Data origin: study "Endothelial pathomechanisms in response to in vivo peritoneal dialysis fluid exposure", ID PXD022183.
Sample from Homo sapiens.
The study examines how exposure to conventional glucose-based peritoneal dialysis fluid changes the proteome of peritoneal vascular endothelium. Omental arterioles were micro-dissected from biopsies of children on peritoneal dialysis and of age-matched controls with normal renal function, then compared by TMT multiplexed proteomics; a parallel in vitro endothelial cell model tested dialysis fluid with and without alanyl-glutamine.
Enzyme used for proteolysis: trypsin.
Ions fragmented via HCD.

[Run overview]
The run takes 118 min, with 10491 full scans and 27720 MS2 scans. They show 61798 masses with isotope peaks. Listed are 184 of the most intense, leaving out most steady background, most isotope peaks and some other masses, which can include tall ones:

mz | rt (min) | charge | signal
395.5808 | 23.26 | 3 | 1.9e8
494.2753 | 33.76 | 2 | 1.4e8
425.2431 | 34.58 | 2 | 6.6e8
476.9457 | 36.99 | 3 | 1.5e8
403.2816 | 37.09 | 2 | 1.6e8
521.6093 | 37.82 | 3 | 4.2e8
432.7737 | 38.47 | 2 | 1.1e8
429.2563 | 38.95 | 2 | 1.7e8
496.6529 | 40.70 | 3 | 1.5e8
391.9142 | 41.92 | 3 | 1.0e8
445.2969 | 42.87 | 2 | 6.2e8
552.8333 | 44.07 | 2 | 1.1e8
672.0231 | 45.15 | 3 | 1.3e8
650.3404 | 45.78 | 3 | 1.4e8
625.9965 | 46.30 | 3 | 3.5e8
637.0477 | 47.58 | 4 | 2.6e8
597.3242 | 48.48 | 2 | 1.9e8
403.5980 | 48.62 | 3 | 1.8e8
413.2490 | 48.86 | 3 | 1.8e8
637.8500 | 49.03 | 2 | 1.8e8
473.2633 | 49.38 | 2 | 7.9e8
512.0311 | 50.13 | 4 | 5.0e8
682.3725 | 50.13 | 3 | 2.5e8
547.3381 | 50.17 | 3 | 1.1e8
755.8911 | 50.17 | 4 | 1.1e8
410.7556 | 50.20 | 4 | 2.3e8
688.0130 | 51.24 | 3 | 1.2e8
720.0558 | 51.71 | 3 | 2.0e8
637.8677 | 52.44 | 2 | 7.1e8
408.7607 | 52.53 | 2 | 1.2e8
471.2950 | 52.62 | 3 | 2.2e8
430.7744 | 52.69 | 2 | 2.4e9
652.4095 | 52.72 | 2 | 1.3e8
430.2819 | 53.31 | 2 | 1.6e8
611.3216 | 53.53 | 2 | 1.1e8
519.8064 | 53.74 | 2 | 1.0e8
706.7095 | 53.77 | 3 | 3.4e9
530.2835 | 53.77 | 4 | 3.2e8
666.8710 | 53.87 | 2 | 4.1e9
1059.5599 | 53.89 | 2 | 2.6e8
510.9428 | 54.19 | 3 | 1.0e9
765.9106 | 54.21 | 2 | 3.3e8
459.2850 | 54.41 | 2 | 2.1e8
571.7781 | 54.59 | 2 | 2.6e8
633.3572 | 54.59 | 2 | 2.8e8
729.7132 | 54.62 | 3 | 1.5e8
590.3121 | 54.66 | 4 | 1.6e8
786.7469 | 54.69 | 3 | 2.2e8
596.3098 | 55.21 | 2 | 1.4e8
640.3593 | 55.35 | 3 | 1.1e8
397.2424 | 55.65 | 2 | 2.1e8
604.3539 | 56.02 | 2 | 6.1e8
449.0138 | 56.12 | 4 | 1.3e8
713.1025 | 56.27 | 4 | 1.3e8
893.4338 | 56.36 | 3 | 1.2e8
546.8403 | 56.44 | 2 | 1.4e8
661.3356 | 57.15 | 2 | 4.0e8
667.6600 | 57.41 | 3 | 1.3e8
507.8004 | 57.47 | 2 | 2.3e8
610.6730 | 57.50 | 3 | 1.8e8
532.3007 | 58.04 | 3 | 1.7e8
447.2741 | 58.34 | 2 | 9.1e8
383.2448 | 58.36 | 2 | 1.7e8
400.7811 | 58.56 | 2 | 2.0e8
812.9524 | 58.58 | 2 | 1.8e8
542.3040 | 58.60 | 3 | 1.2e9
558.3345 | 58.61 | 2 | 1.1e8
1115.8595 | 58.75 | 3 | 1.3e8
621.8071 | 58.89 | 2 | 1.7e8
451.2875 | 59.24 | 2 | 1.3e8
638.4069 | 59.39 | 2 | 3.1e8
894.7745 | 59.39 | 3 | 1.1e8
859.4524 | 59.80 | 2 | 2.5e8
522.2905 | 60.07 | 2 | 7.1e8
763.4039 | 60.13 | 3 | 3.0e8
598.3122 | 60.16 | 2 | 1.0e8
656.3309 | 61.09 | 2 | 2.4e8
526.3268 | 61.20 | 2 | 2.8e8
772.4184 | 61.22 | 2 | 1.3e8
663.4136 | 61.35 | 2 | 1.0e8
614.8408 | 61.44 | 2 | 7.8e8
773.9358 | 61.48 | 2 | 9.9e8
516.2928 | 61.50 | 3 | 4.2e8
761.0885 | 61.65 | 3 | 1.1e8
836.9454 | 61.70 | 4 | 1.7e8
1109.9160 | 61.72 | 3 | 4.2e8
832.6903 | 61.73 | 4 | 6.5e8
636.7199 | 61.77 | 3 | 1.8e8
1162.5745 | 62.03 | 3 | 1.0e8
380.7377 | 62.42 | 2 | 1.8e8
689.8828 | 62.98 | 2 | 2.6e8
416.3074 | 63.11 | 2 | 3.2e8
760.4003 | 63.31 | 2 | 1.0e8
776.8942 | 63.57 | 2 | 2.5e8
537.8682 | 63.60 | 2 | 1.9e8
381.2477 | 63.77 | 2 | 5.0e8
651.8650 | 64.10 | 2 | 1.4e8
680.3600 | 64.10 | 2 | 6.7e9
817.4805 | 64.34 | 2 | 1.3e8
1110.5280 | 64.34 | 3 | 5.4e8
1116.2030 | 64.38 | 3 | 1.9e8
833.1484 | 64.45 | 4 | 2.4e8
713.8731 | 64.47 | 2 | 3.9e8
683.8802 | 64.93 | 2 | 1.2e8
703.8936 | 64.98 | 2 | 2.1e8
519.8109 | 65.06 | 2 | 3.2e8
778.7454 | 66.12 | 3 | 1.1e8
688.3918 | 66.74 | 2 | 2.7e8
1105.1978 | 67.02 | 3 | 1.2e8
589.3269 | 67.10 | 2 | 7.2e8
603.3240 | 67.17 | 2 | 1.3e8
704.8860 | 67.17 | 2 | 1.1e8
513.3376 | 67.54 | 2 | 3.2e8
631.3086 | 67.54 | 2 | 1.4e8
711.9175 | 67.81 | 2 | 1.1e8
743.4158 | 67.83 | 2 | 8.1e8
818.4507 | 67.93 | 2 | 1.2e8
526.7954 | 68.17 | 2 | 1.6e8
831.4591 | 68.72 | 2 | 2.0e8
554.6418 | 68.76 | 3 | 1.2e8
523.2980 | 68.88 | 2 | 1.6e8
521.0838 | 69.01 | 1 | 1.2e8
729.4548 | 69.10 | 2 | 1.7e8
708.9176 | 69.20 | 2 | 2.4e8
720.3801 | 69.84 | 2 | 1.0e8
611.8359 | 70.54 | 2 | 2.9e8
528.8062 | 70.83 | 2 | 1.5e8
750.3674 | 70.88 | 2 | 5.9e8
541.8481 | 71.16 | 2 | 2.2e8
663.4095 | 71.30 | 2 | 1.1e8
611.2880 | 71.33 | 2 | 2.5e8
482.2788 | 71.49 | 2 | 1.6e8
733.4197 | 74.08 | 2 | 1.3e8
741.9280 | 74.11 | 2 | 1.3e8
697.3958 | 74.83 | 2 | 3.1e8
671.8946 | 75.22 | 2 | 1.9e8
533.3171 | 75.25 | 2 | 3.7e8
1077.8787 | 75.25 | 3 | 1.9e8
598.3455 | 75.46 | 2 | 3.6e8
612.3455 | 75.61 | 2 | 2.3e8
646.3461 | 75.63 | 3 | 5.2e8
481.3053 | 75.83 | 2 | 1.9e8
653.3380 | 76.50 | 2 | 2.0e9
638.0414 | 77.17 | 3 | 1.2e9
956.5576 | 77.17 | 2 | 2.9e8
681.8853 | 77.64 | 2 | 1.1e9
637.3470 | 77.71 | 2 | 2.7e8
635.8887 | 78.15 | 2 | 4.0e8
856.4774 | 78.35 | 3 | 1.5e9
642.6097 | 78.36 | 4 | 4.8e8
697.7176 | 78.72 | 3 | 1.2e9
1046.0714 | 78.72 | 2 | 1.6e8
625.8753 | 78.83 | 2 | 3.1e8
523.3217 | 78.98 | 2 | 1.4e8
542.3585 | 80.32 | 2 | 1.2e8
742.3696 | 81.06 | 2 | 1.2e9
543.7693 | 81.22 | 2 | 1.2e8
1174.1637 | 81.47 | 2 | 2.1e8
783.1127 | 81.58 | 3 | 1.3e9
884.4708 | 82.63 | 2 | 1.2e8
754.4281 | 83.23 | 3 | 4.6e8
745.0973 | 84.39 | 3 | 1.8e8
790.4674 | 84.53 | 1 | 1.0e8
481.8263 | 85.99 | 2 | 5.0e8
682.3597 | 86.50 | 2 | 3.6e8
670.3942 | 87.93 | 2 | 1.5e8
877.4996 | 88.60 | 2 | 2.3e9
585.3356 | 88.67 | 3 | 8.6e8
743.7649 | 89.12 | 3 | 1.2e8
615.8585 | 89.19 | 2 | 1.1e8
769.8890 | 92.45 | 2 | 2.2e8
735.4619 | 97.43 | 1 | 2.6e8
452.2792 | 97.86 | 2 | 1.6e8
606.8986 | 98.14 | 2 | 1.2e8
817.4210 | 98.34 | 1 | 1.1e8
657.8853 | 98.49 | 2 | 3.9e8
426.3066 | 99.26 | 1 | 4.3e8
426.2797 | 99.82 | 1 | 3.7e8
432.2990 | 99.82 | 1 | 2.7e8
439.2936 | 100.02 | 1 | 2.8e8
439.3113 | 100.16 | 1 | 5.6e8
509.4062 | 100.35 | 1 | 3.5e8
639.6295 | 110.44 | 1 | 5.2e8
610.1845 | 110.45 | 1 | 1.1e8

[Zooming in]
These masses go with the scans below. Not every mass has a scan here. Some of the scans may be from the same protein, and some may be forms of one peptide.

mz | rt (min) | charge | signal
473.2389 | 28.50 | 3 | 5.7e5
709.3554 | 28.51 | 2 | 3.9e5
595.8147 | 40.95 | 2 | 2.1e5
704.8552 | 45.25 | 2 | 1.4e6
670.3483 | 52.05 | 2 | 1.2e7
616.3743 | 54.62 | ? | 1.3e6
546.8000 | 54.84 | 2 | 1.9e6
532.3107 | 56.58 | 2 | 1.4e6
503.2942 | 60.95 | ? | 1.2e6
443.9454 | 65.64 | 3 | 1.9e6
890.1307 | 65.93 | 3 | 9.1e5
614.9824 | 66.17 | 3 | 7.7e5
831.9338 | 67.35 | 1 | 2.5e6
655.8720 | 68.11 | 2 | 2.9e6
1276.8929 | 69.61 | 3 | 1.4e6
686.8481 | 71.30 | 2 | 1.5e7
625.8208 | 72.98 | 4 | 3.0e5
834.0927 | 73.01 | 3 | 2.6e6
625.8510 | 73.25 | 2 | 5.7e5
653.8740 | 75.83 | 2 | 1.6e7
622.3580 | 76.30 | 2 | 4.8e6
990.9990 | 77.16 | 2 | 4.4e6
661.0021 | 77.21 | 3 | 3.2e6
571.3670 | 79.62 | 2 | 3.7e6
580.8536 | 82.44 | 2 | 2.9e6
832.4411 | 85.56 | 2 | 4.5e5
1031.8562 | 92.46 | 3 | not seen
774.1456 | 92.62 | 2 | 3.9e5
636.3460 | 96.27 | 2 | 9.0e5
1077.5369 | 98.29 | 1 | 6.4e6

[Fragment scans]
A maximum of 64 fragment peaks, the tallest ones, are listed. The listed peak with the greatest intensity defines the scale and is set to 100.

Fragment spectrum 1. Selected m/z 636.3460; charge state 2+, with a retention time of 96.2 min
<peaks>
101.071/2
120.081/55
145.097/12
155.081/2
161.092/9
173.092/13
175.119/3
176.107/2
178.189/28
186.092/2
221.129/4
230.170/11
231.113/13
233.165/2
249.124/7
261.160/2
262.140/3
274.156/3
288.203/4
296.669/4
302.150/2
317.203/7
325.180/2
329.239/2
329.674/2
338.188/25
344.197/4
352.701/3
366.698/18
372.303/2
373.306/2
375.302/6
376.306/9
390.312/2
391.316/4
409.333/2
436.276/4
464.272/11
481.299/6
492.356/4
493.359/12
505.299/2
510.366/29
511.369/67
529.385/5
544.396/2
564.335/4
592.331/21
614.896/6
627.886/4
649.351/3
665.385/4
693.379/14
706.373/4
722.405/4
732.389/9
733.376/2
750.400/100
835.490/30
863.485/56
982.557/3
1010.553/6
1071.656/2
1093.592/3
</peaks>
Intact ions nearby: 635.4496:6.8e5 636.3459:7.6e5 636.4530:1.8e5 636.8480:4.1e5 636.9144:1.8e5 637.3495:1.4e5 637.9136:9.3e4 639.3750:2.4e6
Peak annotations:
y2+ +AA	161.09
y3+ +T	262.14
b1+ +[+229.1629]-S	317.20
b2+ +F	464.27
b3+ +Q	592.33
b4+ +T	693.38
b5+ +G	750.40
b6+ +L	863.49
b7+ +F	1010.55
b5-H2O+	732.39
b5-NH3+	733.38
b8-H2O+	1093.59
a2+	436.28
a3+	564.34
a4+	665.39
a5+	722.41
a6+	835.49
a7+	982.56
internal TA-CO	145.10
internal TA-H2O	155.08
internal TA	173.09
internal FT-CO	221.13
internal FT-H2O	231.11
internal LF-CO	233.17
internal FT	249.12
internal LF	261.16
imm(Q)	101.07
imm(F)	120.08
tag ion	230.17
Top candidate: [+229.1629]-SFQTGLFTAA
Probability correct: 0.99

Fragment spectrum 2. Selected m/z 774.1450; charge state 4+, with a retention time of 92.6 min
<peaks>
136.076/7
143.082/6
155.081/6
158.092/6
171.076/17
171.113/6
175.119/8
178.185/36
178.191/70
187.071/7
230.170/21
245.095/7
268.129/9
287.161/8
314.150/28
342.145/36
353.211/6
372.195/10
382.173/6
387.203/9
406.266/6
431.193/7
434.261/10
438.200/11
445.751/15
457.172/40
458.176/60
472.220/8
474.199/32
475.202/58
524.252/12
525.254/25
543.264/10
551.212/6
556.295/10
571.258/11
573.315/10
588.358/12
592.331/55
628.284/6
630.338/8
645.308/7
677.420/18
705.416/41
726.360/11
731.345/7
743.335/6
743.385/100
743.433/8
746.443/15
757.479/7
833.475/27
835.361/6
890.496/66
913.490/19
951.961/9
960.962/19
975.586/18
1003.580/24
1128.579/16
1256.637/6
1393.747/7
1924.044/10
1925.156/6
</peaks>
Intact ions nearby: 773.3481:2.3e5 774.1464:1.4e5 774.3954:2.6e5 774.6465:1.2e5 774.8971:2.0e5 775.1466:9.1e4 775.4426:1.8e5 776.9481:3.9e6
Peak annotations:
y1+ +R	175.12
y5+	573.32
y5++	287.16
y6+ +G	630.34
y7+ +P[+15.9949]	743.39
y7++	372.20
y9+ +GI	913.49
y12+ +GSA	1128.58
y13+ +Q	1256.64
y20++	960.96
b2+ +[+229.1629]-GF	434.26
b4+ +TG	592.33
b5+ +L	705.42
b6+ +Q	833.48
b7+ +G	890.50
b8+ +L	1003.58
y1-NH3+	158.09
y5-NH3+	556.30
y7-NH3+	726.36
y20-H2O++	951.96
a2+	406.27
a5+	677.42
a8+	975.59
internal P[+15.9949]GP	268.13
internal P[+15.9949]GPN	382.17
internal P[+15.9949]GPP[+15.9949]G	438.20
internal P[+15.9949]GPFG	472.22
tag ion	230.17
Top candidate: [+229.1629]-GFTGLQGLP[+15.9949]GPP[+15.9949]GPNGEQGSAGIP[+15.9949]GPFGPR
Probability correct: 0.35

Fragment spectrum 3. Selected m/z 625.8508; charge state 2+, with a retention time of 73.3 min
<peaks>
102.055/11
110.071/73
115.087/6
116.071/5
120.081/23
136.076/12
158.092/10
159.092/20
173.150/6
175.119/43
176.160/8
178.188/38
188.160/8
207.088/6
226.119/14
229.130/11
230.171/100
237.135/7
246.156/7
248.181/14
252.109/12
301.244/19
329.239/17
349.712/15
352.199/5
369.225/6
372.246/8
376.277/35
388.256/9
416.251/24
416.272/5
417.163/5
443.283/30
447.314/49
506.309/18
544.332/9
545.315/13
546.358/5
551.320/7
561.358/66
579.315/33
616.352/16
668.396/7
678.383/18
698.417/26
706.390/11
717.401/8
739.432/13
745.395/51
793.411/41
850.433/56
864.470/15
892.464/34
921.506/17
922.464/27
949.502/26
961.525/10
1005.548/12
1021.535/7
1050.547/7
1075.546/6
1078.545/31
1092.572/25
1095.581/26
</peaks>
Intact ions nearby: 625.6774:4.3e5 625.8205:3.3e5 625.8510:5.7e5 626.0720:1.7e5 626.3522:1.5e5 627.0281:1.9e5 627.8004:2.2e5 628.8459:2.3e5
Peak annotations:
y1+ +R	175.12
y2+ +A	246.16
y4+ +FL	506.31
y6+ +AE	706.39
y8+ +SE	922.46
b1+ +[+229.1629]-V	329.24
b2+ +S	416.27
b3+ +E	545.32
b4+ +A	616.35
b5+ +E	745.40
b6+ +F	892.46
b7+ +L	1005.55
y1-NH3+	158.09
y2-NH3+	229.13
a1+	301.24
a5+	717.40
a6+	864.47
internal SEAE	417.16
imm(E)	102.06
imm(F)	120.08
tag ion	230.17
Top candidate: [+229.1629]-VSEAEFLAR
Probability correct: 0.99

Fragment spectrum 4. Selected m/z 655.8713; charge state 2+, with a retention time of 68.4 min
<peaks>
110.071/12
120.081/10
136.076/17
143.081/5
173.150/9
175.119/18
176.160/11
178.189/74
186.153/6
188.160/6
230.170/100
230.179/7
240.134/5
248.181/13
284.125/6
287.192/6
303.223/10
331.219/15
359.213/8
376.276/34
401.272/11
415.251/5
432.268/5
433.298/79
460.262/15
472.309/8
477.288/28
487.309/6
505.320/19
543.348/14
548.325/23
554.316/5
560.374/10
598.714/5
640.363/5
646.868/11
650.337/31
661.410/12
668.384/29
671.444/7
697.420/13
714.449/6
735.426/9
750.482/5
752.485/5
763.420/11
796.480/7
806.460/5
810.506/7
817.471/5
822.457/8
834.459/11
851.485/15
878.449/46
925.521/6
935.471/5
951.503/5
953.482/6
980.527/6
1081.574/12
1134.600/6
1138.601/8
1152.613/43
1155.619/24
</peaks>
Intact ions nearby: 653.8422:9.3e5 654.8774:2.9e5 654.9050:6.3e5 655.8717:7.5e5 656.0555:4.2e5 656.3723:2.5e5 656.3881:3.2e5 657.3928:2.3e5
Peak annotations:
y1+ +K[+229.1629]	376.28
y2+ +G	433.30
y3+ +D	548.33
y4+ +L	661.41
y5+ +W[+3.9949]	851.49
y6+ +E	980.53
b1+ +[+229.1629]-T	331.22
b2+ +E	460.26
b3+ +W[+3.9949]	650.34
b4+ +L	763.42
b5+ +D	878.45
b6+ +G	935.47
y5-NH3+	834.46
a1+	303.22
a2+	432.27
a4+	735.43
prec-H2O++	646.87
tag ion	230.17
Top candidate: [+229.1629]-TEW[+3.9949]LDGK[+229.1629]
Probability correct: 0.90

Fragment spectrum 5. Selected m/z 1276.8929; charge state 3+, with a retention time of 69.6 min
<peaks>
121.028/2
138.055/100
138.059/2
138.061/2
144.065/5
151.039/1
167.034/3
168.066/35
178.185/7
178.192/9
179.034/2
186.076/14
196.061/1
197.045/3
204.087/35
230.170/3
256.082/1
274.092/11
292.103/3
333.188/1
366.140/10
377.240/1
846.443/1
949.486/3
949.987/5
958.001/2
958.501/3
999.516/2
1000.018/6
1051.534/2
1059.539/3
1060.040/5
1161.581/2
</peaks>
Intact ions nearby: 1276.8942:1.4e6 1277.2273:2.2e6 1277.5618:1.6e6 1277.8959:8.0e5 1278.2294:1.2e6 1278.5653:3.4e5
Peak annotations:
y3+ +TGR	333.19
y8+	846.44
b1+ +[+229.1629]-F	377.24
b7-H2O+	1051.53
HexNAc fragment	138.06
HexNAc fragment	144.07
HexNAc-2H2O	168.07
HexNAc-H2O	186.08
HexNAc	204.09
NeuAc-H2O	274.09
NeuAc	292.10
HexHexNAc	366.14
Y0++	958.00
Y1++	1059.54
tag ion	230.17
Y0++ M+1	958.50
Y1++ M+1	1060.04
Top candidate: [+229.1629]-FN[+1913.6770]SSYLQGTNQITGR
Probability correct: 0.90

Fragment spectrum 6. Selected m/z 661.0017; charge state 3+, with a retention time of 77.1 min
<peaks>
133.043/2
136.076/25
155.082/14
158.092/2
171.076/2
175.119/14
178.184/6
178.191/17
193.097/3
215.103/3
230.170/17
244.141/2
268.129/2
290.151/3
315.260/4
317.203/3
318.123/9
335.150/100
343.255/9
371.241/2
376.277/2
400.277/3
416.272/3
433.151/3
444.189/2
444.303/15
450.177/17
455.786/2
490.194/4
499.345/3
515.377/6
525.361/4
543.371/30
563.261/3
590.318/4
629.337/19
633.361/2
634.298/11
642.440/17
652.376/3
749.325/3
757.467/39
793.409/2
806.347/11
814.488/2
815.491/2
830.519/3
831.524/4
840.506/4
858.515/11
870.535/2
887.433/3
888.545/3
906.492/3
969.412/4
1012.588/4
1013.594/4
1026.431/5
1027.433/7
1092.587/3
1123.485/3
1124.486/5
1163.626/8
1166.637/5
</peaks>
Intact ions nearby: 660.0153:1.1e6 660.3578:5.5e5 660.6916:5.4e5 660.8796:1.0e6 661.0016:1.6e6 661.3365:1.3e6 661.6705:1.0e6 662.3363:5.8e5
Peak annotations:
y1+ +R	175.12
y2+ +C[+57.0215]	335.15
y3+ +N[+0.9840]	450.18
y4+ +I	563.26
y5+ +A	634.30
y6+ +D	749.33
y7+ +G	806.35
y8+ +Y	969.41
y9+ +G	1026.43
y10+ +P	1123.49
b1+ +[+229.1629]-L	343.26
b2+ +T	444.30
b3+ +V	543.37
b4+ +V	642.44
b5+ +D	757.47
b6+ +T	858.52
b8+ +PG	1012.59
y1-NH3+	158.09
y2-NH3+	318.12
y3-NH3+	433.15
b3-H2O+	525.36
b6-H2O+	840.51
a1+	315.26
a3+	515.38
a6+	830.52
internal PG	155.08
internal VD	215.10
internal PGYGD	490.19
imm(C(cam))	133.04
imm(Y)	136.08
tag ion	230.17
b8+ M+1	1013.59
y9+ M+1	1027.43
Top candidate: [+229.1629]-LTVVDTPGYGDAIN[+0.9840]C[+57.0215]R
Probability correct: 0.99

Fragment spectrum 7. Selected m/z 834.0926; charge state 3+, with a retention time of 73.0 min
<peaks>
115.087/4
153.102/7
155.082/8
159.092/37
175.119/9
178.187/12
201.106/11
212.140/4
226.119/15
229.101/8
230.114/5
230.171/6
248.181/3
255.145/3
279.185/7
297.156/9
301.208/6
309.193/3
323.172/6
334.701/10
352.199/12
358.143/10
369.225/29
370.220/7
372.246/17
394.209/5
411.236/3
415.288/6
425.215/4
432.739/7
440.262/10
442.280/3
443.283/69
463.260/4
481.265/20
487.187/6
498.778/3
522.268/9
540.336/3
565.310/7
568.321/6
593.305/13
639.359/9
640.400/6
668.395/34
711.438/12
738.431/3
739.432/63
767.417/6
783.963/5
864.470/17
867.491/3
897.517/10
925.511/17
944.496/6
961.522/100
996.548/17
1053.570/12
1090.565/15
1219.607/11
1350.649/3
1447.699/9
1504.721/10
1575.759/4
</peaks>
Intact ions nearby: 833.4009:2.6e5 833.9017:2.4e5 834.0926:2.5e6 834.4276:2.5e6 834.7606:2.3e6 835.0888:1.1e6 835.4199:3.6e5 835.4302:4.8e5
Peak annotations:
y1+ +R	175.12
y3+ +PP	369.23
y4+ +A	440.26
y5+ +Q	568.32
y6+ +A	639.36
y7+ +Q	767.42
y8+ +P	864.47
y8++	432.74
y9+ +P	961.52
y9++	481.27
y10+ +E	1090.57
y11+ +E	1219.61
y12+ +M	1350.65
y13+ +P	1447.70
y14+ +G	1504.72
y15+ +A	1575.76
b1+ +[+229.1629]-A	301.21
b2+ +A	372.25
b3+ +A	443.28
b4+ +P	540.34
b5+ +Q	668.40
b6+ +A	739.43
b7+ +W	925.51
b8+ +A	996.55
b9+ +G	1053.57
y2-NH3+	255.15
y3-NH3+	352.20
y9-NH3+	944.50
a3+	415.29
a5+	640.40
a6+	711.44
a7+	897.52
internal GP	155.08
internal PM-CO	201.11
internal PQ	226.12
internal PM	229.10
internal APQ	297.16
internal PPQ	323.17
internal PME	358.14
internal PPQA	394.21
internal PQAQ	425.22
internal PMEE	487.19
internal PPQAQ	522.27
internal PPQAQA	593.31
imm(W)	159.09
tag ion	230.17
Top candidate: [+229.1629]-AAAPQAWAGPMEEPPQAQAPPR
Probability correct: 0.99

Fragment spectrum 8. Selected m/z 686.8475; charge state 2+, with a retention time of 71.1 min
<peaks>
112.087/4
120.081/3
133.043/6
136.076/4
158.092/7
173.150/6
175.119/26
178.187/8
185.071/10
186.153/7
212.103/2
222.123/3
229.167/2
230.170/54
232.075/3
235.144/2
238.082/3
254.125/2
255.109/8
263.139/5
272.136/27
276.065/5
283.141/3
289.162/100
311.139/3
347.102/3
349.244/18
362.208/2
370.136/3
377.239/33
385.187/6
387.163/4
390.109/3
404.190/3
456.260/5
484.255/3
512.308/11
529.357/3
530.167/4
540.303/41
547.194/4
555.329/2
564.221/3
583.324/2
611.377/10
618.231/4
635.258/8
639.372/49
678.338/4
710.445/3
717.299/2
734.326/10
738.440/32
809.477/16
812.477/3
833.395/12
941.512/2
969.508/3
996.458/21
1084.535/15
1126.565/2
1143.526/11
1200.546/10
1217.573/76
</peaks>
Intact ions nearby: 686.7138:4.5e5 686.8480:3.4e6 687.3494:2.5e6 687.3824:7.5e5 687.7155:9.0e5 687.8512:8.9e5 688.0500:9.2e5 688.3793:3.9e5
Peak annotations:
y1+ +R	175.12
y2+ +N	289.16
y3+ +D	404.19
y4+ +C[+57.0215]	564.22
y5+ +A	635.26
y6+ +V	734.33
y7+ +V	833.40
y8+ +Y	996.46
b1+ +[+229.1629]-F	377.24
b2+ +Y	540.30
b3+ +V	639.37
b4+ +V	738.44
b5+ +A	809.48
b6+ +C[+57.0215]	969.51
b7+ +D	1084.54
y1-NH3+	158.09
y2-NH3+	272.14
y3-NH3+	387.16
y4-NH3+	547.19
y5-NH3+	618.23
y6-NH3+	717.30
a1+	349.24
a2+	512.31
a3+	611.38
a4+	710.45
a6+	941.51
prec-NH3++	678.34
internal AC[+57.0215]	232.08
internal YV-CO	235.14
internal YV	263.14
internal C[+57.0215]D	276.07
internal AC[+57.0215]D	347.10
internal YVV	362.21
internal C[+57.0215]DN	390.11
imm(R-NH3)	112.09
imm(F)	120.08
imm(C(cam))	133.04
imm(Y)	136.08
tag ion	230.17
Top candidate: [+229.1629]-FYVVAC[+57.0215]DNR
Probability correct: 0.99

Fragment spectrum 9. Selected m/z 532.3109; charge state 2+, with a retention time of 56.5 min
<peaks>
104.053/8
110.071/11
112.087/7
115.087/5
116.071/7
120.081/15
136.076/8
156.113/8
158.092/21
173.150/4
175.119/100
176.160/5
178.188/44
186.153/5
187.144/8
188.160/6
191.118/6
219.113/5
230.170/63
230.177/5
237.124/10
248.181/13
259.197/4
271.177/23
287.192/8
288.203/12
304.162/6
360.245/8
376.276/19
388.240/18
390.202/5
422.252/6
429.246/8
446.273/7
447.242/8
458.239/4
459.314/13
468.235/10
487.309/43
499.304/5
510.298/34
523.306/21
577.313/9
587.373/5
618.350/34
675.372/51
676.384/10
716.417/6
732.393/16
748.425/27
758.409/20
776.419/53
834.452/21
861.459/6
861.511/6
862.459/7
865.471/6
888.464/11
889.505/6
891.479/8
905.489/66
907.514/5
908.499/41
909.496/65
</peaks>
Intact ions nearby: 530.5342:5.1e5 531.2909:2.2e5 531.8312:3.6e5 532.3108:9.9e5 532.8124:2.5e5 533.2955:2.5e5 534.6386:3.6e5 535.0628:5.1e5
Peak annotations:
y1+ +R	175.12
y2+ +L	288.20
y4+ +GT	446.27
y5+ +M	577.31
y6+ +V	676.38
b1+ +[+229.1629]-G	287.19
b2+ +T	388.24
b3+ +V	487.31
b4+ +M	618.35
b5+ +G	675.37
b6+ +T	776.42
b7+ +L	889.51
y1-NH3+	158.09
y2-NH3+	271.18
y4-NH3+	429.25
b6-H2O+	758.41
a1+	259.20
a2+	360.25
a3+	459.31
a6+	748.43
a7+	861.51
prec-H2O++	523.31
imm(M)	104.05
imm(R-NH3)	112.09
tag ion	230.17
Top candidate: [+229.1629]-GTVMGTLR
Probability correct: 0.99

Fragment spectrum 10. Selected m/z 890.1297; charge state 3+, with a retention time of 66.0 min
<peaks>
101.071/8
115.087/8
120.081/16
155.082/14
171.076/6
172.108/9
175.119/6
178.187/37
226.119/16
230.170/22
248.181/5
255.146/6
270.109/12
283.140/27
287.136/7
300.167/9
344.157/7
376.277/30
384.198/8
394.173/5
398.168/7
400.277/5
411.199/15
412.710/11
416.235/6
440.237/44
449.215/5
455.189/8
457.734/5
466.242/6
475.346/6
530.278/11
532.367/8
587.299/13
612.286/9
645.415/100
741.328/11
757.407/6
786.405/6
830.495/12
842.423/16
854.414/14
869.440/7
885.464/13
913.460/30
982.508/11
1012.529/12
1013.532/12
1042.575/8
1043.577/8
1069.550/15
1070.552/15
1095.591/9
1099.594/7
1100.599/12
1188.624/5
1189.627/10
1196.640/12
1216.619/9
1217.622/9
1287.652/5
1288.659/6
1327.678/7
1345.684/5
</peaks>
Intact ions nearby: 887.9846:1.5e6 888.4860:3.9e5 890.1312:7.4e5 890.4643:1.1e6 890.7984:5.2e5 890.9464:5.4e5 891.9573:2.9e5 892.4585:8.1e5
Peak annotations:
y1+ +K[+229.1629]	376.28
y2+ +V	475.35
y3+ +G	532.37
y4+ +P[+15.9949]	645.42
y6+ +GQ	830.50
y8+ +PD	1042.58
y9+ +G	1099.59
b2+ +[+229.1629]-GE	416.24
b3+ +N	530.28
b4+ +G	587.30
b7+ +PTG	842.42
b8+ +A	913.46
b9+ +V	1012.53
b10+ +G	1069.55
b11+ +F	1216.62
b12+ +A	1287.65
a8+	885.46
a11+	1188.62
internal AGP	226.12
internal GPD	270.11
internal GPQ	283.14
internal ENGP	398.17
imm(Q)	101.07
imm(F)	120.08
tag ion	230.17
b9+ M+1	1013.53
y8+ M+1	1043.58
b10+ M+1	1070.55
b11+ M+1	1217.62
b12+ M+1	1288.66
Top candidate: [+229.1629]-GENGPTGAVGFAGPQGPDGQP[+15.9949]GVK[+229.1629]
Probability correct: 0.90

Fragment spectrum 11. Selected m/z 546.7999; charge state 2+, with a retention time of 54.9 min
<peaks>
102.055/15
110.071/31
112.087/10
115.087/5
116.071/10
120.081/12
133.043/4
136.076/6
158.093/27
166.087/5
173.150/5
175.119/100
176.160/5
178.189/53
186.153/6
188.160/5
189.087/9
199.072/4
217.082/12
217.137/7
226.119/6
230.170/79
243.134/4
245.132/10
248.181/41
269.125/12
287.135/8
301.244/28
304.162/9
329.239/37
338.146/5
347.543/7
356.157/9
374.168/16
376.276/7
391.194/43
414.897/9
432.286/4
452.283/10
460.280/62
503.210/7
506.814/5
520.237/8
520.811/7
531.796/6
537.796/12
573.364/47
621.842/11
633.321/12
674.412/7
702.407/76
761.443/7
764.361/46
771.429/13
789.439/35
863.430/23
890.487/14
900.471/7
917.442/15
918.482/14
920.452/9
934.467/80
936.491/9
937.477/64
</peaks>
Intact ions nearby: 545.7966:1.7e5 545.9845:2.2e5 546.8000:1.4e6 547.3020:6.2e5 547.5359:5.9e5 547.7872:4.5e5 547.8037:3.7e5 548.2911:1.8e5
Peak annotations:
y1+ +R	175.12
y2+ +E	304.16
y3+ +S	391.19
y4+ +E	520.24
y5+ +L	633.32
y6+ +M	764.36
b1+ +[+229.1629]-V	329.24
b2+ +M	460.28
b3+ +L	573.36
b4+ +E	702.41
b5+ +S	789.44
b6+ +E	918.48
y1-NH3+	158.09
y2-NH3+	287.14
y3-NH3+	374.17
y4-NH3+	503.21
b5-H2O+	771.43
b6-H2O+	900.47
a1+	301.24
a2+	432.29
a4+	674.41
a5+	761.44
a6+	890.49
prec-H2O++	537.80
internal ES-CO	189.09
internal ES-H2O	199.07
internal ES	217.08
internal ML-CO	217.14
internal LE	243.13
internal ML	245.13
imm(E)	102.06
imm(R-NH3)	112.09
tag ion	230.17
Top candidate: [+229.1629]-VMLESER
Probability correct: 0.99

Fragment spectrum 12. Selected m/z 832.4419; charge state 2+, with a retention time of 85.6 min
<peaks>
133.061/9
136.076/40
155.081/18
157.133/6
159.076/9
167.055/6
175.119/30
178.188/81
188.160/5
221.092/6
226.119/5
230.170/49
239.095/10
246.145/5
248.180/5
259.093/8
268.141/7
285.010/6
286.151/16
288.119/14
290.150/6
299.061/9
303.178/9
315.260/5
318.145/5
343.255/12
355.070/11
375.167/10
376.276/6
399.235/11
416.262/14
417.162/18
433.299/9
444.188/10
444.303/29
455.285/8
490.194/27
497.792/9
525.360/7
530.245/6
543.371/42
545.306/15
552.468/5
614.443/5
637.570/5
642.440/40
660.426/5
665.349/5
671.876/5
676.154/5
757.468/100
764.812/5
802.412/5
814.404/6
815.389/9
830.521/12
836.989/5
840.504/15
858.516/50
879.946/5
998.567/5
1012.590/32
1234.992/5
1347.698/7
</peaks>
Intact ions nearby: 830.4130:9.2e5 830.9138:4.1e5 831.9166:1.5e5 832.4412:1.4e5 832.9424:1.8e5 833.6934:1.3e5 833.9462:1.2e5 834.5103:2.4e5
Against scan 6, this peptide measures about 317.11 Da lighter. Recurring here: scan 6's b1+, b2+, b3+, b4+, b5+, b6+ and b8+. Moved by the same mass: that scan's y3+ to 133.06 (y1+ here), y4+ to 246.15 (y2+ here).
Peak annotations:
y1+ +N	133.06
y2+ +I	246.15
b1+ +[+229.1629]-L	343.26
b2+ +T	444.30
b3+ +V	543.37
b4+ +V	642.44
b5+ +D	757.47
b6+ +T	858.52
b8+ +PG	1012.59
b11+ +YGD	1347.70
b3-H2O+	525.36
b6-H2O+	840.50
a1+	315.26
a4+	614.44
a6+	830.52
internal PG	155.08
internal GY	221.09
internal PGY	318.15
internal PGYG	375.17
internal PGYGD	490.19
imm(Y)	136.08
tag ion	230.17
Top candidate: [+229.1629]-LTVVDTPGYGDAIN
Probability correct: 0.99

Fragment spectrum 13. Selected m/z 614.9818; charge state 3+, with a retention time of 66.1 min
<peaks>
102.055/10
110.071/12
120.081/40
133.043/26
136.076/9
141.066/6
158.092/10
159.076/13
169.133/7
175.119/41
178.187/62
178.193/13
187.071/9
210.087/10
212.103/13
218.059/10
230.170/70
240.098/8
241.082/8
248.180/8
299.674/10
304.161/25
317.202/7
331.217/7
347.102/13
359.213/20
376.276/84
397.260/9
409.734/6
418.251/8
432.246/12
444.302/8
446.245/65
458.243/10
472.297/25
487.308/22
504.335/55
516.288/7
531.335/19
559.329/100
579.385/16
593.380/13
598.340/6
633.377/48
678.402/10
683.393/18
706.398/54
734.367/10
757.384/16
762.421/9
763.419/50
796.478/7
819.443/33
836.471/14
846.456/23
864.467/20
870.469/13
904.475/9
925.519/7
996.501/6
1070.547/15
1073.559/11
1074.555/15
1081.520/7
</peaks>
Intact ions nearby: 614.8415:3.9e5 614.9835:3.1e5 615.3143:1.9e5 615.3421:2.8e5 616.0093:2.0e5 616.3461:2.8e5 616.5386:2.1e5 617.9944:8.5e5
Peak annotations:
y1+ +K[+229.1629]	376.28
y2+ +Q	504.34
y3+ +E	633.38
y4+ +E	762.42
y5+ +G	819.44
b1+ +[+229.1629]-S	317.20
b2+ +E	446.25
b3+ +I	559.33
b4+ +F	706.40
b5+ +G	763.42
b6+ +T	864.47
b8+ +C[+57.0215]G	1081.52
y2-NH3+	487.31
b6-H2O+	846.46
a2+	418.25
a3+	531.34
a4+	678.40
a6+	836.47
internal GT-H2O	141.07
internal GT	159.08
internal GE	187.07
internal C[+57.0215]G	218.06
internal C[+57.0215]GE	347.10
imm(E)	102.06
imm(F)	120.08
imm(C(cam))	133.04
tag ion	230.17
Top candidate: [+229.1629]-SEIFGTC[+57.0215]GEEQK[+229.1629]
Probability correct: 0.99

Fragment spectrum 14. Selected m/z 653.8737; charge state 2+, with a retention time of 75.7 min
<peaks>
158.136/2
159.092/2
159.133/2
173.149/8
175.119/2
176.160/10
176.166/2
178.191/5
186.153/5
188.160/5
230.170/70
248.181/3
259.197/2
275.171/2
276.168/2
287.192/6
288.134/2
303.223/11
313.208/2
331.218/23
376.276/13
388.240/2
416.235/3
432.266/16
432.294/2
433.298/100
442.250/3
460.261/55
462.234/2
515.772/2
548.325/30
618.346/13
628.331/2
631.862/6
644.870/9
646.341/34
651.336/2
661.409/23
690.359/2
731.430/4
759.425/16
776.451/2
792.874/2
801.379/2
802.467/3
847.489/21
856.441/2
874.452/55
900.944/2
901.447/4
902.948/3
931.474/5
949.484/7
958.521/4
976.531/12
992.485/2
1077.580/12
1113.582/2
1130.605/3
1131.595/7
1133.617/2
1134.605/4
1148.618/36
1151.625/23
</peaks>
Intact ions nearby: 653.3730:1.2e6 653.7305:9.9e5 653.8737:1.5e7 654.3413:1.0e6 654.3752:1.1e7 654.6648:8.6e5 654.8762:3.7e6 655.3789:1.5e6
Relative to scan 4, the neutral mass is about 4.00 Da lighter. The peaks in common include scan 4's b1+, b2+, y1+, y2+, y3+ and y4+. Moved by the same mass: that scan's b3+ to 646.34, b4+ to 759.43, b5+ to 874.45, b6+ to 931.47, y5+ to 847.49.
Peak annotations:
y1+ +K[+229.1629]	376.28
y2+ +G	433.30
y3+ +D	548.33
y4+ +L	661.41
y5+ +W	847.49
y6+ +E	976.53
b1+ +[+229.1629]-T	331.22
b2+ +E	460.26
b3+ +W	646.34
b4+ +L	759.43
b5+ +D	874.45
b6+ +G	931.47
y6-H2O+	958.52
b2-H2O+	442.25
b3-H2O+	628.33
b5-H2O+	856.44
a1+	303.22
a2+	432.27
a3+	618.35
a4+	731.43
prec-H2O++	644.87
imm(W)	159.09
tag ion	230.17
Top candidate: [+229.1629]-TEWLDGK[+229.1629]
Probability correct: 0.99

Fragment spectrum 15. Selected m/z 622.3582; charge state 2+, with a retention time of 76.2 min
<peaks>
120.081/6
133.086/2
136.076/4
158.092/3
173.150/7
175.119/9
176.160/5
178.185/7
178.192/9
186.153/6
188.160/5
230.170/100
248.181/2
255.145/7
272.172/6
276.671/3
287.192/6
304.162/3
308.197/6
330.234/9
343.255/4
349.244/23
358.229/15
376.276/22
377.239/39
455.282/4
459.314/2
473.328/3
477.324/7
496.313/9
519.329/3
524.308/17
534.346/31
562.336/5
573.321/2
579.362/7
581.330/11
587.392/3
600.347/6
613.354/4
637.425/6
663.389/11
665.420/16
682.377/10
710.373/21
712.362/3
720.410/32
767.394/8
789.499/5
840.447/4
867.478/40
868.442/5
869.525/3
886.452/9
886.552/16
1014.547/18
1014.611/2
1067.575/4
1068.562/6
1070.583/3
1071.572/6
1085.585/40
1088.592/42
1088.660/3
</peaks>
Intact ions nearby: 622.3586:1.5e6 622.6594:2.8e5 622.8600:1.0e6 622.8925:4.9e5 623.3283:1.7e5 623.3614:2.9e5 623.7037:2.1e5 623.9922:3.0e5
Peak annotations:
y1+ +K[+229.1629]	376.28
y2+ +T	477.32
y3+ +G	534.35
y4+ +E	663.39
y5+ +G	720.41
y6+ +F	867.48
b1+ +[+229.1629]-F	377.24
b2+ +F	524.31
b3+ +G	581.33
b4+ +E	710.37
b5+ +G	767.39
b6+ +T	868.44
y2-H2O+	459.31
a1+	349.24
a2+	496.31
a4+	682.38
a6+	840.45
prec-H2O++	613.35
imm(F)	120.08
tag ion	230.17
Top candidate: [+229.1629]-FFGEGTK[+229.1629]
Probability correct: 0.99

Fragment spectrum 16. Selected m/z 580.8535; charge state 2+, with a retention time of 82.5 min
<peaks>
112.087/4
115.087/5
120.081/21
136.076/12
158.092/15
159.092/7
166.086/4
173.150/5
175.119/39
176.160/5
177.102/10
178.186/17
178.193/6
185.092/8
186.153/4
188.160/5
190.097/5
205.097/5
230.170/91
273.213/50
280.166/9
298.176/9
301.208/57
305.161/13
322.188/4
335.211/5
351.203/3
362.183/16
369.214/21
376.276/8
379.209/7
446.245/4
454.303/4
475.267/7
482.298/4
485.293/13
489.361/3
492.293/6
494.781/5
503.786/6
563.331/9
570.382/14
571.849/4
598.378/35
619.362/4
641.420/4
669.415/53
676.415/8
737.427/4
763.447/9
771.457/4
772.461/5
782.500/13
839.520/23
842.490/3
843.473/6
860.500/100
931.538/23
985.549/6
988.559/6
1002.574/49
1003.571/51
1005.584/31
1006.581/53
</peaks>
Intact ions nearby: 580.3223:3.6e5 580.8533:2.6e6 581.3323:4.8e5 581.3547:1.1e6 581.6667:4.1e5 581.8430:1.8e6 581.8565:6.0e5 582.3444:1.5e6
Peak annotations:
y1+ +R	175.12
y2+ +F	322.19
y3+ +G	379.21
y4+ +L	492.29
y5+ +A	563.33
y6+ +I	676.42
y7+ +S	763.45
y8+ +P	860.50
b1+ +[+229.1629]-A	301.21
b3+ +PS	485.29
b4+ +I	598.38
b5+ +A	669.42
b6+ +L	782.50
b7+ +G	839.52
y1-NH3+	158.09
y2-NH3+	305.16
y3-NH3+	362.18
y4-NH3+	475.27
y8-H2O+	842.49
y8-NH3+	843.47
a1+	273.21
a4+	570.38
a5+	641.42
prec-H2O++	571.85
internal GF-CO	177.10
internal PS	185.09
internal GF	205.10
internal PSI-H2O	280.17
internal PSI	298.18
internal PSIA	369.21
internal PSIAL	482.30
imm(R-NH3)	112.09
imm(F)	120.08
tag ion	230.17
Top candidate: [+229.1629]-APSIALGFR
Probability correct: 0.99

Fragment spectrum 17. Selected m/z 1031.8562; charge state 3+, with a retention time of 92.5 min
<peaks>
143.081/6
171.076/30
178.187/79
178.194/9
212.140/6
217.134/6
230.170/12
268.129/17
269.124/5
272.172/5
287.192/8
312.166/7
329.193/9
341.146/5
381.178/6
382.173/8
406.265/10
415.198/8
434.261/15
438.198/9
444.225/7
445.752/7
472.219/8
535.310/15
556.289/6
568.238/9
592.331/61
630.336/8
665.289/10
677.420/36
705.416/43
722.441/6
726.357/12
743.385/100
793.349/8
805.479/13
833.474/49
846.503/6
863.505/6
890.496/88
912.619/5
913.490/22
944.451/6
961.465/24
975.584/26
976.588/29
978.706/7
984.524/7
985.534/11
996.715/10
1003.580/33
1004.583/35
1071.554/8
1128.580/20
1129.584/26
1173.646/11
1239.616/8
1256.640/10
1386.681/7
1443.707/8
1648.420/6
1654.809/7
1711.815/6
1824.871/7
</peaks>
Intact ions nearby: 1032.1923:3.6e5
Peak annotations:
y2+ +PR	272.17
y3+ +G	329.19
y6+ +GPF	630.34
y7+ +P[+15.9949]	743.39
y9+ +GI	913.49
y10+ +A	984.52
y11+ +S	1071.55
y12+ +G	1128.58
y13+ +Q	1256.64
b1+ +[+229.1629]-G	287.19
b2+ +F	434.26
b3+ +T	535.31
b4+ +G	592.33
b5+ +L	705.42
b6+ +Q	833.47
b7+ +G	890.50
b8+ +L	1003.58
b10+ +P[+15.9949]G	1173.65
y3-NH3+	312.17
y5-NH3+	556.29
y7-NH3+	726.36
y13-NH3+	1239.62
a2+	406.27
a5+	677.42
a6+	805.48
a8+	975.58
internal P[+15.9949]G-CO	143.08
internal P[+15.9949]G	171.08
internal P[+15.9949]GP	268.13
internal GPN	269.12
internal P[+15.9949]GPP[+15.9949]	381.18
internal P[+15.9949]GPN	382.17
internal P[+15.9949]GPF	415.20
internal P[+15.9949]GPP[+15.9949]G	438.20
internal P[+15.9949]GPFG	472.22
internal P[+15.9949]GPNGE	568.24
tag ion	230.17
a8+ M+1	976.59
b8+ M+1	1004.58
y12+ M+1	1129.58
Top candidate: [+229.1629]-GFTGLQGLP[+15.9949]GPP[+15.9949]GPNGEQGSAGIP[+15.9949]GPFGPR
Probability correct: 0.65

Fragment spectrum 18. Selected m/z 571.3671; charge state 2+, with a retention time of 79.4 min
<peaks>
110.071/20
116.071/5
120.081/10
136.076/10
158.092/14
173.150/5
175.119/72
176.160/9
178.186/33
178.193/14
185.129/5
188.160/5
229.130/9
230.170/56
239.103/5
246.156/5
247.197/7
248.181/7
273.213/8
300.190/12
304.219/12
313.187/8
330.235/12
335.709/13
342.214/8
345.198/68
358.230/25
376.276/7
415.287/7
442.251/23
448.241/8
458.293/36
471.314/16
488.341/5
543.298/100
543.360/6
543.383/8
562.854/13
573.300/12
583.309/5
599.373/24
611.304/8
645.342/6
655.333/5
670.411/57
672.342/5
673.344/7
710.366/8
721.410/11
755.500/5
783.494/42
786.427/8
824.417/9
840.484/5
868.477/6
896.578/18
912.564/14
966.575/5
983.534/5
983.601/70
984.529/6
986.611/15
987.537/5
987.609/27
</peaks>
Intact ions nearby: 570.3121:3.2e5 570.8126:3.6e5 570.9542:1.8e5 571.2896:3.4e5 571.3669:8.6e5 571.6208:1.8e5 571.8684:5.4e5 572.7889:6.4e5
Peak annotations:
y1+ +R	175.12
y2+ +A	246.16
y5+ +ALL	543.36
b1+ +[+229.1629]-Q	358.23
b2+ +L	471.31
b3+ +Q	599.37
b4+ +A	670.41
b5+ +L	783.49
b6+ +L	896.58
y1-NH3+	158.09
y2-NH3+	229.13
y3-NH3+	342.21
a1+	330.24
a5+	755.50
prec-NH3++	562.85
internal LQA	313.19
tag ion	230.17
Top candidate: [+229.1629]-QLQALLAR
Probability correct: 0.99

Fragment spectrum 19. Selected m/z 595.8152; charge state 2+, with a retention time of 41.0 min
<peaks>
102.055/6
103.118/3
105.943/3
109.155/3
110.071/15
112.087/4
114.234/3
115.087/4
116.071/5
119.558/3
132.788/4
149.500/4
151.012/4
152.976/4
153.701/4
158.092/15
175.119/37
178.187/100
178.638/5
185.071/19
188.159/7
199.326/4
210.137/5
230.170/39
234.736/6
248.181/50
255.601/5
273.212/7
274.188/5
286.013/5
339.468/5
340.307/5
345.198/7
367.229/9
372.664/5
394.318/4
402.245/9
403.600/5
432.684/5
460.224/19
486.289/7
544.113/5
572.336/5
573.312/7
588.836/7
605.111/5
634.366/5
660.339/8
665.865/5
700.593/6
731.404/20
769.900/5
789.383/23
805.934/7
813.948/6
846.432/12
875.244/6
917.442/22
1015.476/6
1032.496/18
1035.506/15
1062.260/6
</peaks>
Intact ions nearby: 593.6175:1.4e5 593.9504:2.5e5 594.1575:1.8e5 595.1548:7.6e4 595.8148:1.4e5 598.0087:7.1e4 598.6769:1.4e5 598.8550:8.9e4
Peak annotations:
y1+ +R	175.12
y2+ +V	274.19
y3+ +Q	402.25
y6+ +ISE	731.40
y7+ +D	846.43
b1+ +[+229.1629]-D	345.20
b2+ +D	460.22
b3+ +I	573.31
b4+ +S	660.34
b5+ +E	789.38
b6+ +Q	917.44
y1-NH3+	158.09
imm(E)	102.06
imm(R-NH3)	112.09
tag ion	230.17
Top candidate: [+229.1629]-DDISEQVR
Probability correct: 0.99

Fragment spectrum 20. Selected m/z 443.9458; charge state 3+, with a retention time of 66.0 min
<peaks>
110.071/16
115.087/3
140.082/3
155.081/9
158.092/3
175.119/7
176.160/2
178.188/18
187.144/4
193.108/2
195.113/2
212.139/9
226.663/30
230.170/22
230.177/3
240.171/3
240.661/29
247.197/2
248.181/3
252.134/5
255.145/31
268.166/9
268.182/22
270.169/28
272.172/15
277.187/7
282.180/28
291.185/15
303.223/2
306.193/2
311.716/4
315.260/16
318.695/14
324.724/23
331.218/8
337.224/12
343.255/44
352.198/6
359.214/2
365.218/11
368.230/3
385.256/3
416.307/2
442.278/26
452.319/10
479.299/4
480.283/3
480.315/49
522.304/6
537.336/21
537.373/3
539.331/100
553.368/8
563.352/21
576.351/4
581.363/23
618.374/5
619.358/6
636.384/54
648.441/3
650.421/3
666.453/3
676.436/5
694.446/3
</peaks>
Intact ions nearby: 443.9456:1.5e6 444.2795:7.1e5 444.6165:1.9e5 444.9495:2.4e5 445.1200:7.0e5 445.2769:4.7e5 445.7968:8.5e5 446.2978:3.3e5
Peak annotations:
y1+ +R	175.12
y2+ +P	272.17
y3+ +L	385.26
y4+ +G	442.28
y5+ +P	539.33
y5++	270.17
y6+ +P	636.38
y6++	318.70
b1+ +[+229.1629]-L	343.26
b2+ +H	480.32
b2++	240.66
b3+ +T	581.36
b3++	291.19
b4+ +L	694.45
y1-NH3+	158.09
y2-NH3+	255.15
y3-NH3+	368.23
y5-NH3+	522.30
y6-NH3+	619.36
b3-H2O+	563.35
b3-H2O++	282.18
b4-H2O+	676.44
a1+	315.26
a2+	452.32
a3+	553.37
a4+	666.45
internal PG	155.08
internal PP	195.11
internal PPG	252.13
internal PGL	268.17
internal HTL	352.20
internal LPPG	365.22
imm(H)	110.07
tag ion	230.17
Top candidate: [+229.1629]-LHTLPPGLPR
Probability correct: 0.99

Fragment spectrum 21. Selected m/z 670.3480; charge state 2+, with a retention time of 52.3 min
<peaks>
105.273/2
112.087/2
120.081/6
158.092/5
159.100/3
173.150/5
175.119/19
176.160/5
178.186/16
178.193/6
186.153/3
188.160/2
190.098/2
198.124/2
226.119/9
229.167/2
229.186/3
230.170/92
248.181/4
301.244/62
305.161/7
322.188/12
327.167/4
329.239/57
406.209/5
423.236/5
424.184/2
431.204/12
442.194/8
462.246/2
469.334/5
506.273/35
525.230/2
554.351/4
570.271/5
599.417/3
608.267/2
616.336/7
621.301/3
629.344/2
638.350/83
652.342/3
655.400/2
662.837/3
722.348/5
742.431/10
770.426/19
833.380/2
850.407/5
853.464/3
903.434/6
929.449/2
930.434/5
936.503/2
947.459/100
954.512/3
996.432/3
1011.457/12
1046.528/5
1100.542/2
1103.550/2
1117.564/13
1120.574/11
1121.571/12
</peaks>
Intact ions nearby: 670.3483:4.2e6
Peak annotations:
y1+ +R	175.12
y2+ +F	322.19
y3+ +T	423.24
y4+ +M[+15.9949]	570.27
y8+	1011.46
b1+ +[+229.1629]-V	329.24
b3+ +PQ	554.35
b4+ +T	655.40
b5+ +D	770.43
y1-NH3+	158.09
y2-NH3+	305.16
y3-NH3+	406.21
y4-CH4SO+	506.27
y5-CH4SO+	621.30
y6-CH4SO+	722.35
y7-CH4SO+	850.41
y8-CH4SO+	947.46
b6-CH4SO+	853.46
b7-CH4SO+	954.51
a1+	301.24
a5+	742.43
prec-CH4SO++	638.35
internal PQT	327.17
internal PQTD	442.19
imm(R-NH3)	112.09
imm(F)	120.08
tag ion	230.17
Top candidate: [+229.1629]-VPQTDM[+15.9949]TFR
Probability correct: 0.99

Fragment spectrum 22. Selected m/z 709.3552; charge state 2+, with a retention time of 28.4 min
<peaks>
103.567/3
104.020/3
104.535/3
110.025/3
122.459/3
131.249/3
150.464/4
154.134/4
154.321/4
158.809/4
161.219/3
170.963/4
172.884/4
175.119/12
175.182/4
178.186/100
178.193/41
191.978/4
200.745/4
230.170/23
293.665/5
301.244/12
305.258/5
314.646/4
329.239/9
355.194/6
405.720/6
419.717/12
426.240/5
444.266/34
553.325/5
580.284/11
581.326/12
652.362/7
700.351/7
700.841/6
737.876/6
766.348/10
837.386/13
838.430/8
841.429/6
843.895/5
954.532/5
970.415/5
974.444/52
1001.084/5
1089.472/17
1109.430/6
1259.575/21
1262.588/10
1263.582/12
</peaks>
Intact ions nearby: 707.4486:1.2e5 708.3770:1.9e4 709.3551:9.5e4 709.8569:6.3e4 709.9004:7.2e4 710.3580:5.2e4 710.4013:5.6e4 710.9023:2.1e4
Peak annotations:
y1+ +R	175.12
y5+	580.28
y7+ +GE	766.35
y8+ +A	837.39
y9+ +H	974.44
y10+ +D	1089.47
b1+ +[+229.1629]-V	329.24
b2+ +D	444.27
b3+ +H	581.33
b4+ +A	652.36
b5++ +G	355.19
b6+ +E	838.43
b6++	419.72
a1+	301.24
a3+	553.33
prec-H2O++	700.35
prec-NH3++	700.84
tag ion	230.17
Top candidate: [+229.1629]-VDHAGEYGANR
Probability correct: 0.99

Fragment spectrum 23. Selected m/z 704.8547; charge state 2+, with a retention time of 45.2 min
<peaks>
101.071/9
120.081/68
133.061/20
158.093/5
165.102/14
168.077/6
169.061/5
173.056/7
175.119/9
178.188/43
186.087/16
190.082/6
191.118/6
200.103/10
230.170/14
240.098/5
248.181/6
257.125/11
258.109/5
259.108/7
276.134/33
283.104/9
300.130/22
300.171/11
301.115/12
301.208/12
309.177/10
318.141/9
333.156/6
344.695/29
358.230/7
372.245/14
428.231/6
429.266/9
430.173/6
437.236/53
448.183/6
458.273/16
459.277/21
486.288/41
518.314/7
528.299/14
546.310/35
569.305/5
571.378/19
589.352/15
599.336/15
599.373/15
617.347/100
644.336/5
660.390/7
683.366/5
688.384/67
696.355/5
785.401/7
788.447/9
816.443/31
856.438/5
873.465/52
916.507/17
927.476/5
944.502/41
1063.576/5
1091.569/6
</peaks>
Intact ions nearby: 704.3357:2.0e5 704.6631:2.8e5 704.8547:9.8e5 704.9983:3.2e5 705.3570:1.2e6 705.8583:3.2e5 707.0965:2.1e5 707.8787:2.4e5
Peak annotations:
y1+ +N	133.06
y2+ +G	190.08
y3+ +Q	318.14
b1+ +[+229.1629]-A	301.21
b2+ +A	372.25
b3+ +S	459.28
b4+ +S	546.31
b5+ +A	617.35
b6+ +A	688.38
b7+ +Q	816.44
b8+ +G	873.47
b9+ +A	944.50
b10+ +F	1091.57
y2-NH3+	173.06
y3-H2O+	300.13
y3-NH3+	301.12
y4-NH3+	448.18
b4-H2O+	528.30
b5-H2O+	599.34
b8-NH3+	856.44
b9-NH3+	927.48
a4+	518.31
a5+	589.35
a6+	660.39
a7+	788.45
a9+	916.51
a10+	1063.58
internal QG-CO	158.09
internal QG	186.09
internal AQ	200.10
internal AQG	257.13
internal FQ	276.13
internal FQG	333.16
imm(Q)	101.07
imm(F)	120.08
tag ion	230.17
Top candidate: [+229.1629]-AASSAAQGAFQGN
Probability correct: 0.99

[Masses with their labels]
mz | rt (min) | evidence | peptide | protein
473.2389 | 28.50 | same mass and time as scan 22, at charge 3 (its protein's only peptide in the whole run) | [+229.1629]-VDHAGEYGANR | COQ7 (rests on one peptide)
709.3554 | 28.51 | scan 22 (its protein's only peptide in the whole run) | [+229.1629]-VDHAGEYGANR | COQ7 (rests on one peptide)
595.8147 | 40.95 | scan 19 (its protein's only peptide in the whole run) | [+229.1629]-DDISEQVR | TMEM184C (rests on one peptide)
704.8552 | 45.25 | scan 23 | [+229.1629]-AASSAAQGAFQGN | SCAMP2
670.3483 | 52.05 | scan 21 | [+229.1629]-VPQTDM[+15.9949]TFR | APOB
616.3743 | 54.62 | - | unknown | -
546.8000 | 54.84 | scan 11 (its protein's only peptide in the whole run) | [+229.1629]-VMLESER | MIA3 (rests on one peptide)
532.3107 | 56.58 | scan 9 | [+229.1629]-GTVMGTLR | MFSD10
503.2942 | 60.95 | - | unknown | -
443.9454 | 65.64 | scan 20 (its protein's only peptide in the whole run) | [+229.1629]-LHTLPPGLPR | PODN (rests on one peptide)
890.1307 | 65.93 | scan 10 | [+229.1629]-GENGPTGAVGFAGPQGPDGQP[+15.9949]GVK[+229.1629] | COL5A2
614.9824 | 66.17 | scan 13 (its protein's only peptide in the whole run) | [+229.1629]-SEIFGTC[+57.0215]GEEQK[+229.1629] | MACF1 (rests on one peptide)
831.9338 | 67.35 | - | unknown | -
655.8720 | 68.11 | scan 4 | [+229.1629]-TEW[+3.9949]LDGK[+229.1629] | PPIA (or a close relative)
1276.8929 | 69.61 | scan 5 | [+229.1629]-FN[+1913.6770]SSYLQGTNQITGR | APOB
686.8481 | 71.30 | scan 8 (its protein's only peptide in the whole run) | [+229.1629]-FYVVAC[+57.0215]DNR | RNASE3 (rests on one peptide)
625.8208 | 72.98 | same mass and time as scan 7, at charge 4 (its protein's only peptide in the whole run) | [+229.1629]-AAAPQAWAGPMEEPPQAQAPPR | DBN1 (rests on one peptide)
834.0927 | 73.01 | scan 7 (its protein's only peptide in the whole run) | [+229.1629]-AAAPQAWAGPMEEPPQAQAPPR | DBN1 (rests on one peptide)
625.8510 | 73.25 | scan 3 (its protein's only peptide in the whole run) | [+229.1629]-VSEAEFLAR | MTERF4 (rests on one peptide)
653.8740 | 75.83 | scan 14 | [+229.1629]-TEWLDGK[+229.1629] | PPIA (or a close relative)
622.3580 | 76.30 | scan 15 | [+229.1629]-FFGEGTK[+229.1629] | APOB
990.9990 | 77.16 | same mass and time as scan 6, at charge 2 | [+229.1629]-LTVVDTPGYGDAIN[+0.9840]C[+57.0215]R | SEPTIN2
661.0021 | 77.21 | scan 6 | [+229.1629]-LTVVDTPGYGDAIN[+0.9840]C[+57.0215]R | SEPTIN2
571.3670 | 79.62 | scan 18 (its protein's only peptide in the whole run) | [+229.1629]-QLQALLAR | SYNPO (rests on one peptide)
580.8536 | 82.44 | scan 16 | [+229.1629]-APSIALGFR | MFSD10
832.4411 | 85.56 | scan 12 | [+229.1629]-LTVVDTPGYGDAIN | SEPTIN2
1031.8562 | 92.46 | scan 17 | [+229.1629]-GFTGLQGLP[+15.9949]GPP[+15.9949]GPNGEQGSAGIP[+15.9949]GPFGPR (uncertain) | COL5A2, if the peptide is right
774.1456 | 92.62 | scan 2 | [+229.1629]-GFTGLQGLP[+15.9949]GPP[+15.9949]GPNGEQGSAGIP[+15.9949]GPFGPR (only a guess) | COL5A2, if the peptide is right
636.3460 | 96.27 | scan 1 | [+229.1629]-SFQTGLFTAA | PROS1
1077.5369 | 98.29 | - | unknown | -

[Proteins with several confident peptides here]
- Scans 5, 15 and 21: 3 peptides of Apolipoprotein B-100 (APOB, P04114). These scans cover residues 298-304, 1216-1224 and 1522-1536 of its 4563 residues.
- Scans 6 and 12: 2 peptides of Septin-2 (SEPTIN2, Q15019). These scans cover residues 97-112 of its 361 residues.
- Scans 9 and 16: 2 peptides of Major facilitator superfamily domain-containing protein 10 (MFSD10, Q14728). These scans cover residues 232-240 and 394-401 of its 455 residues.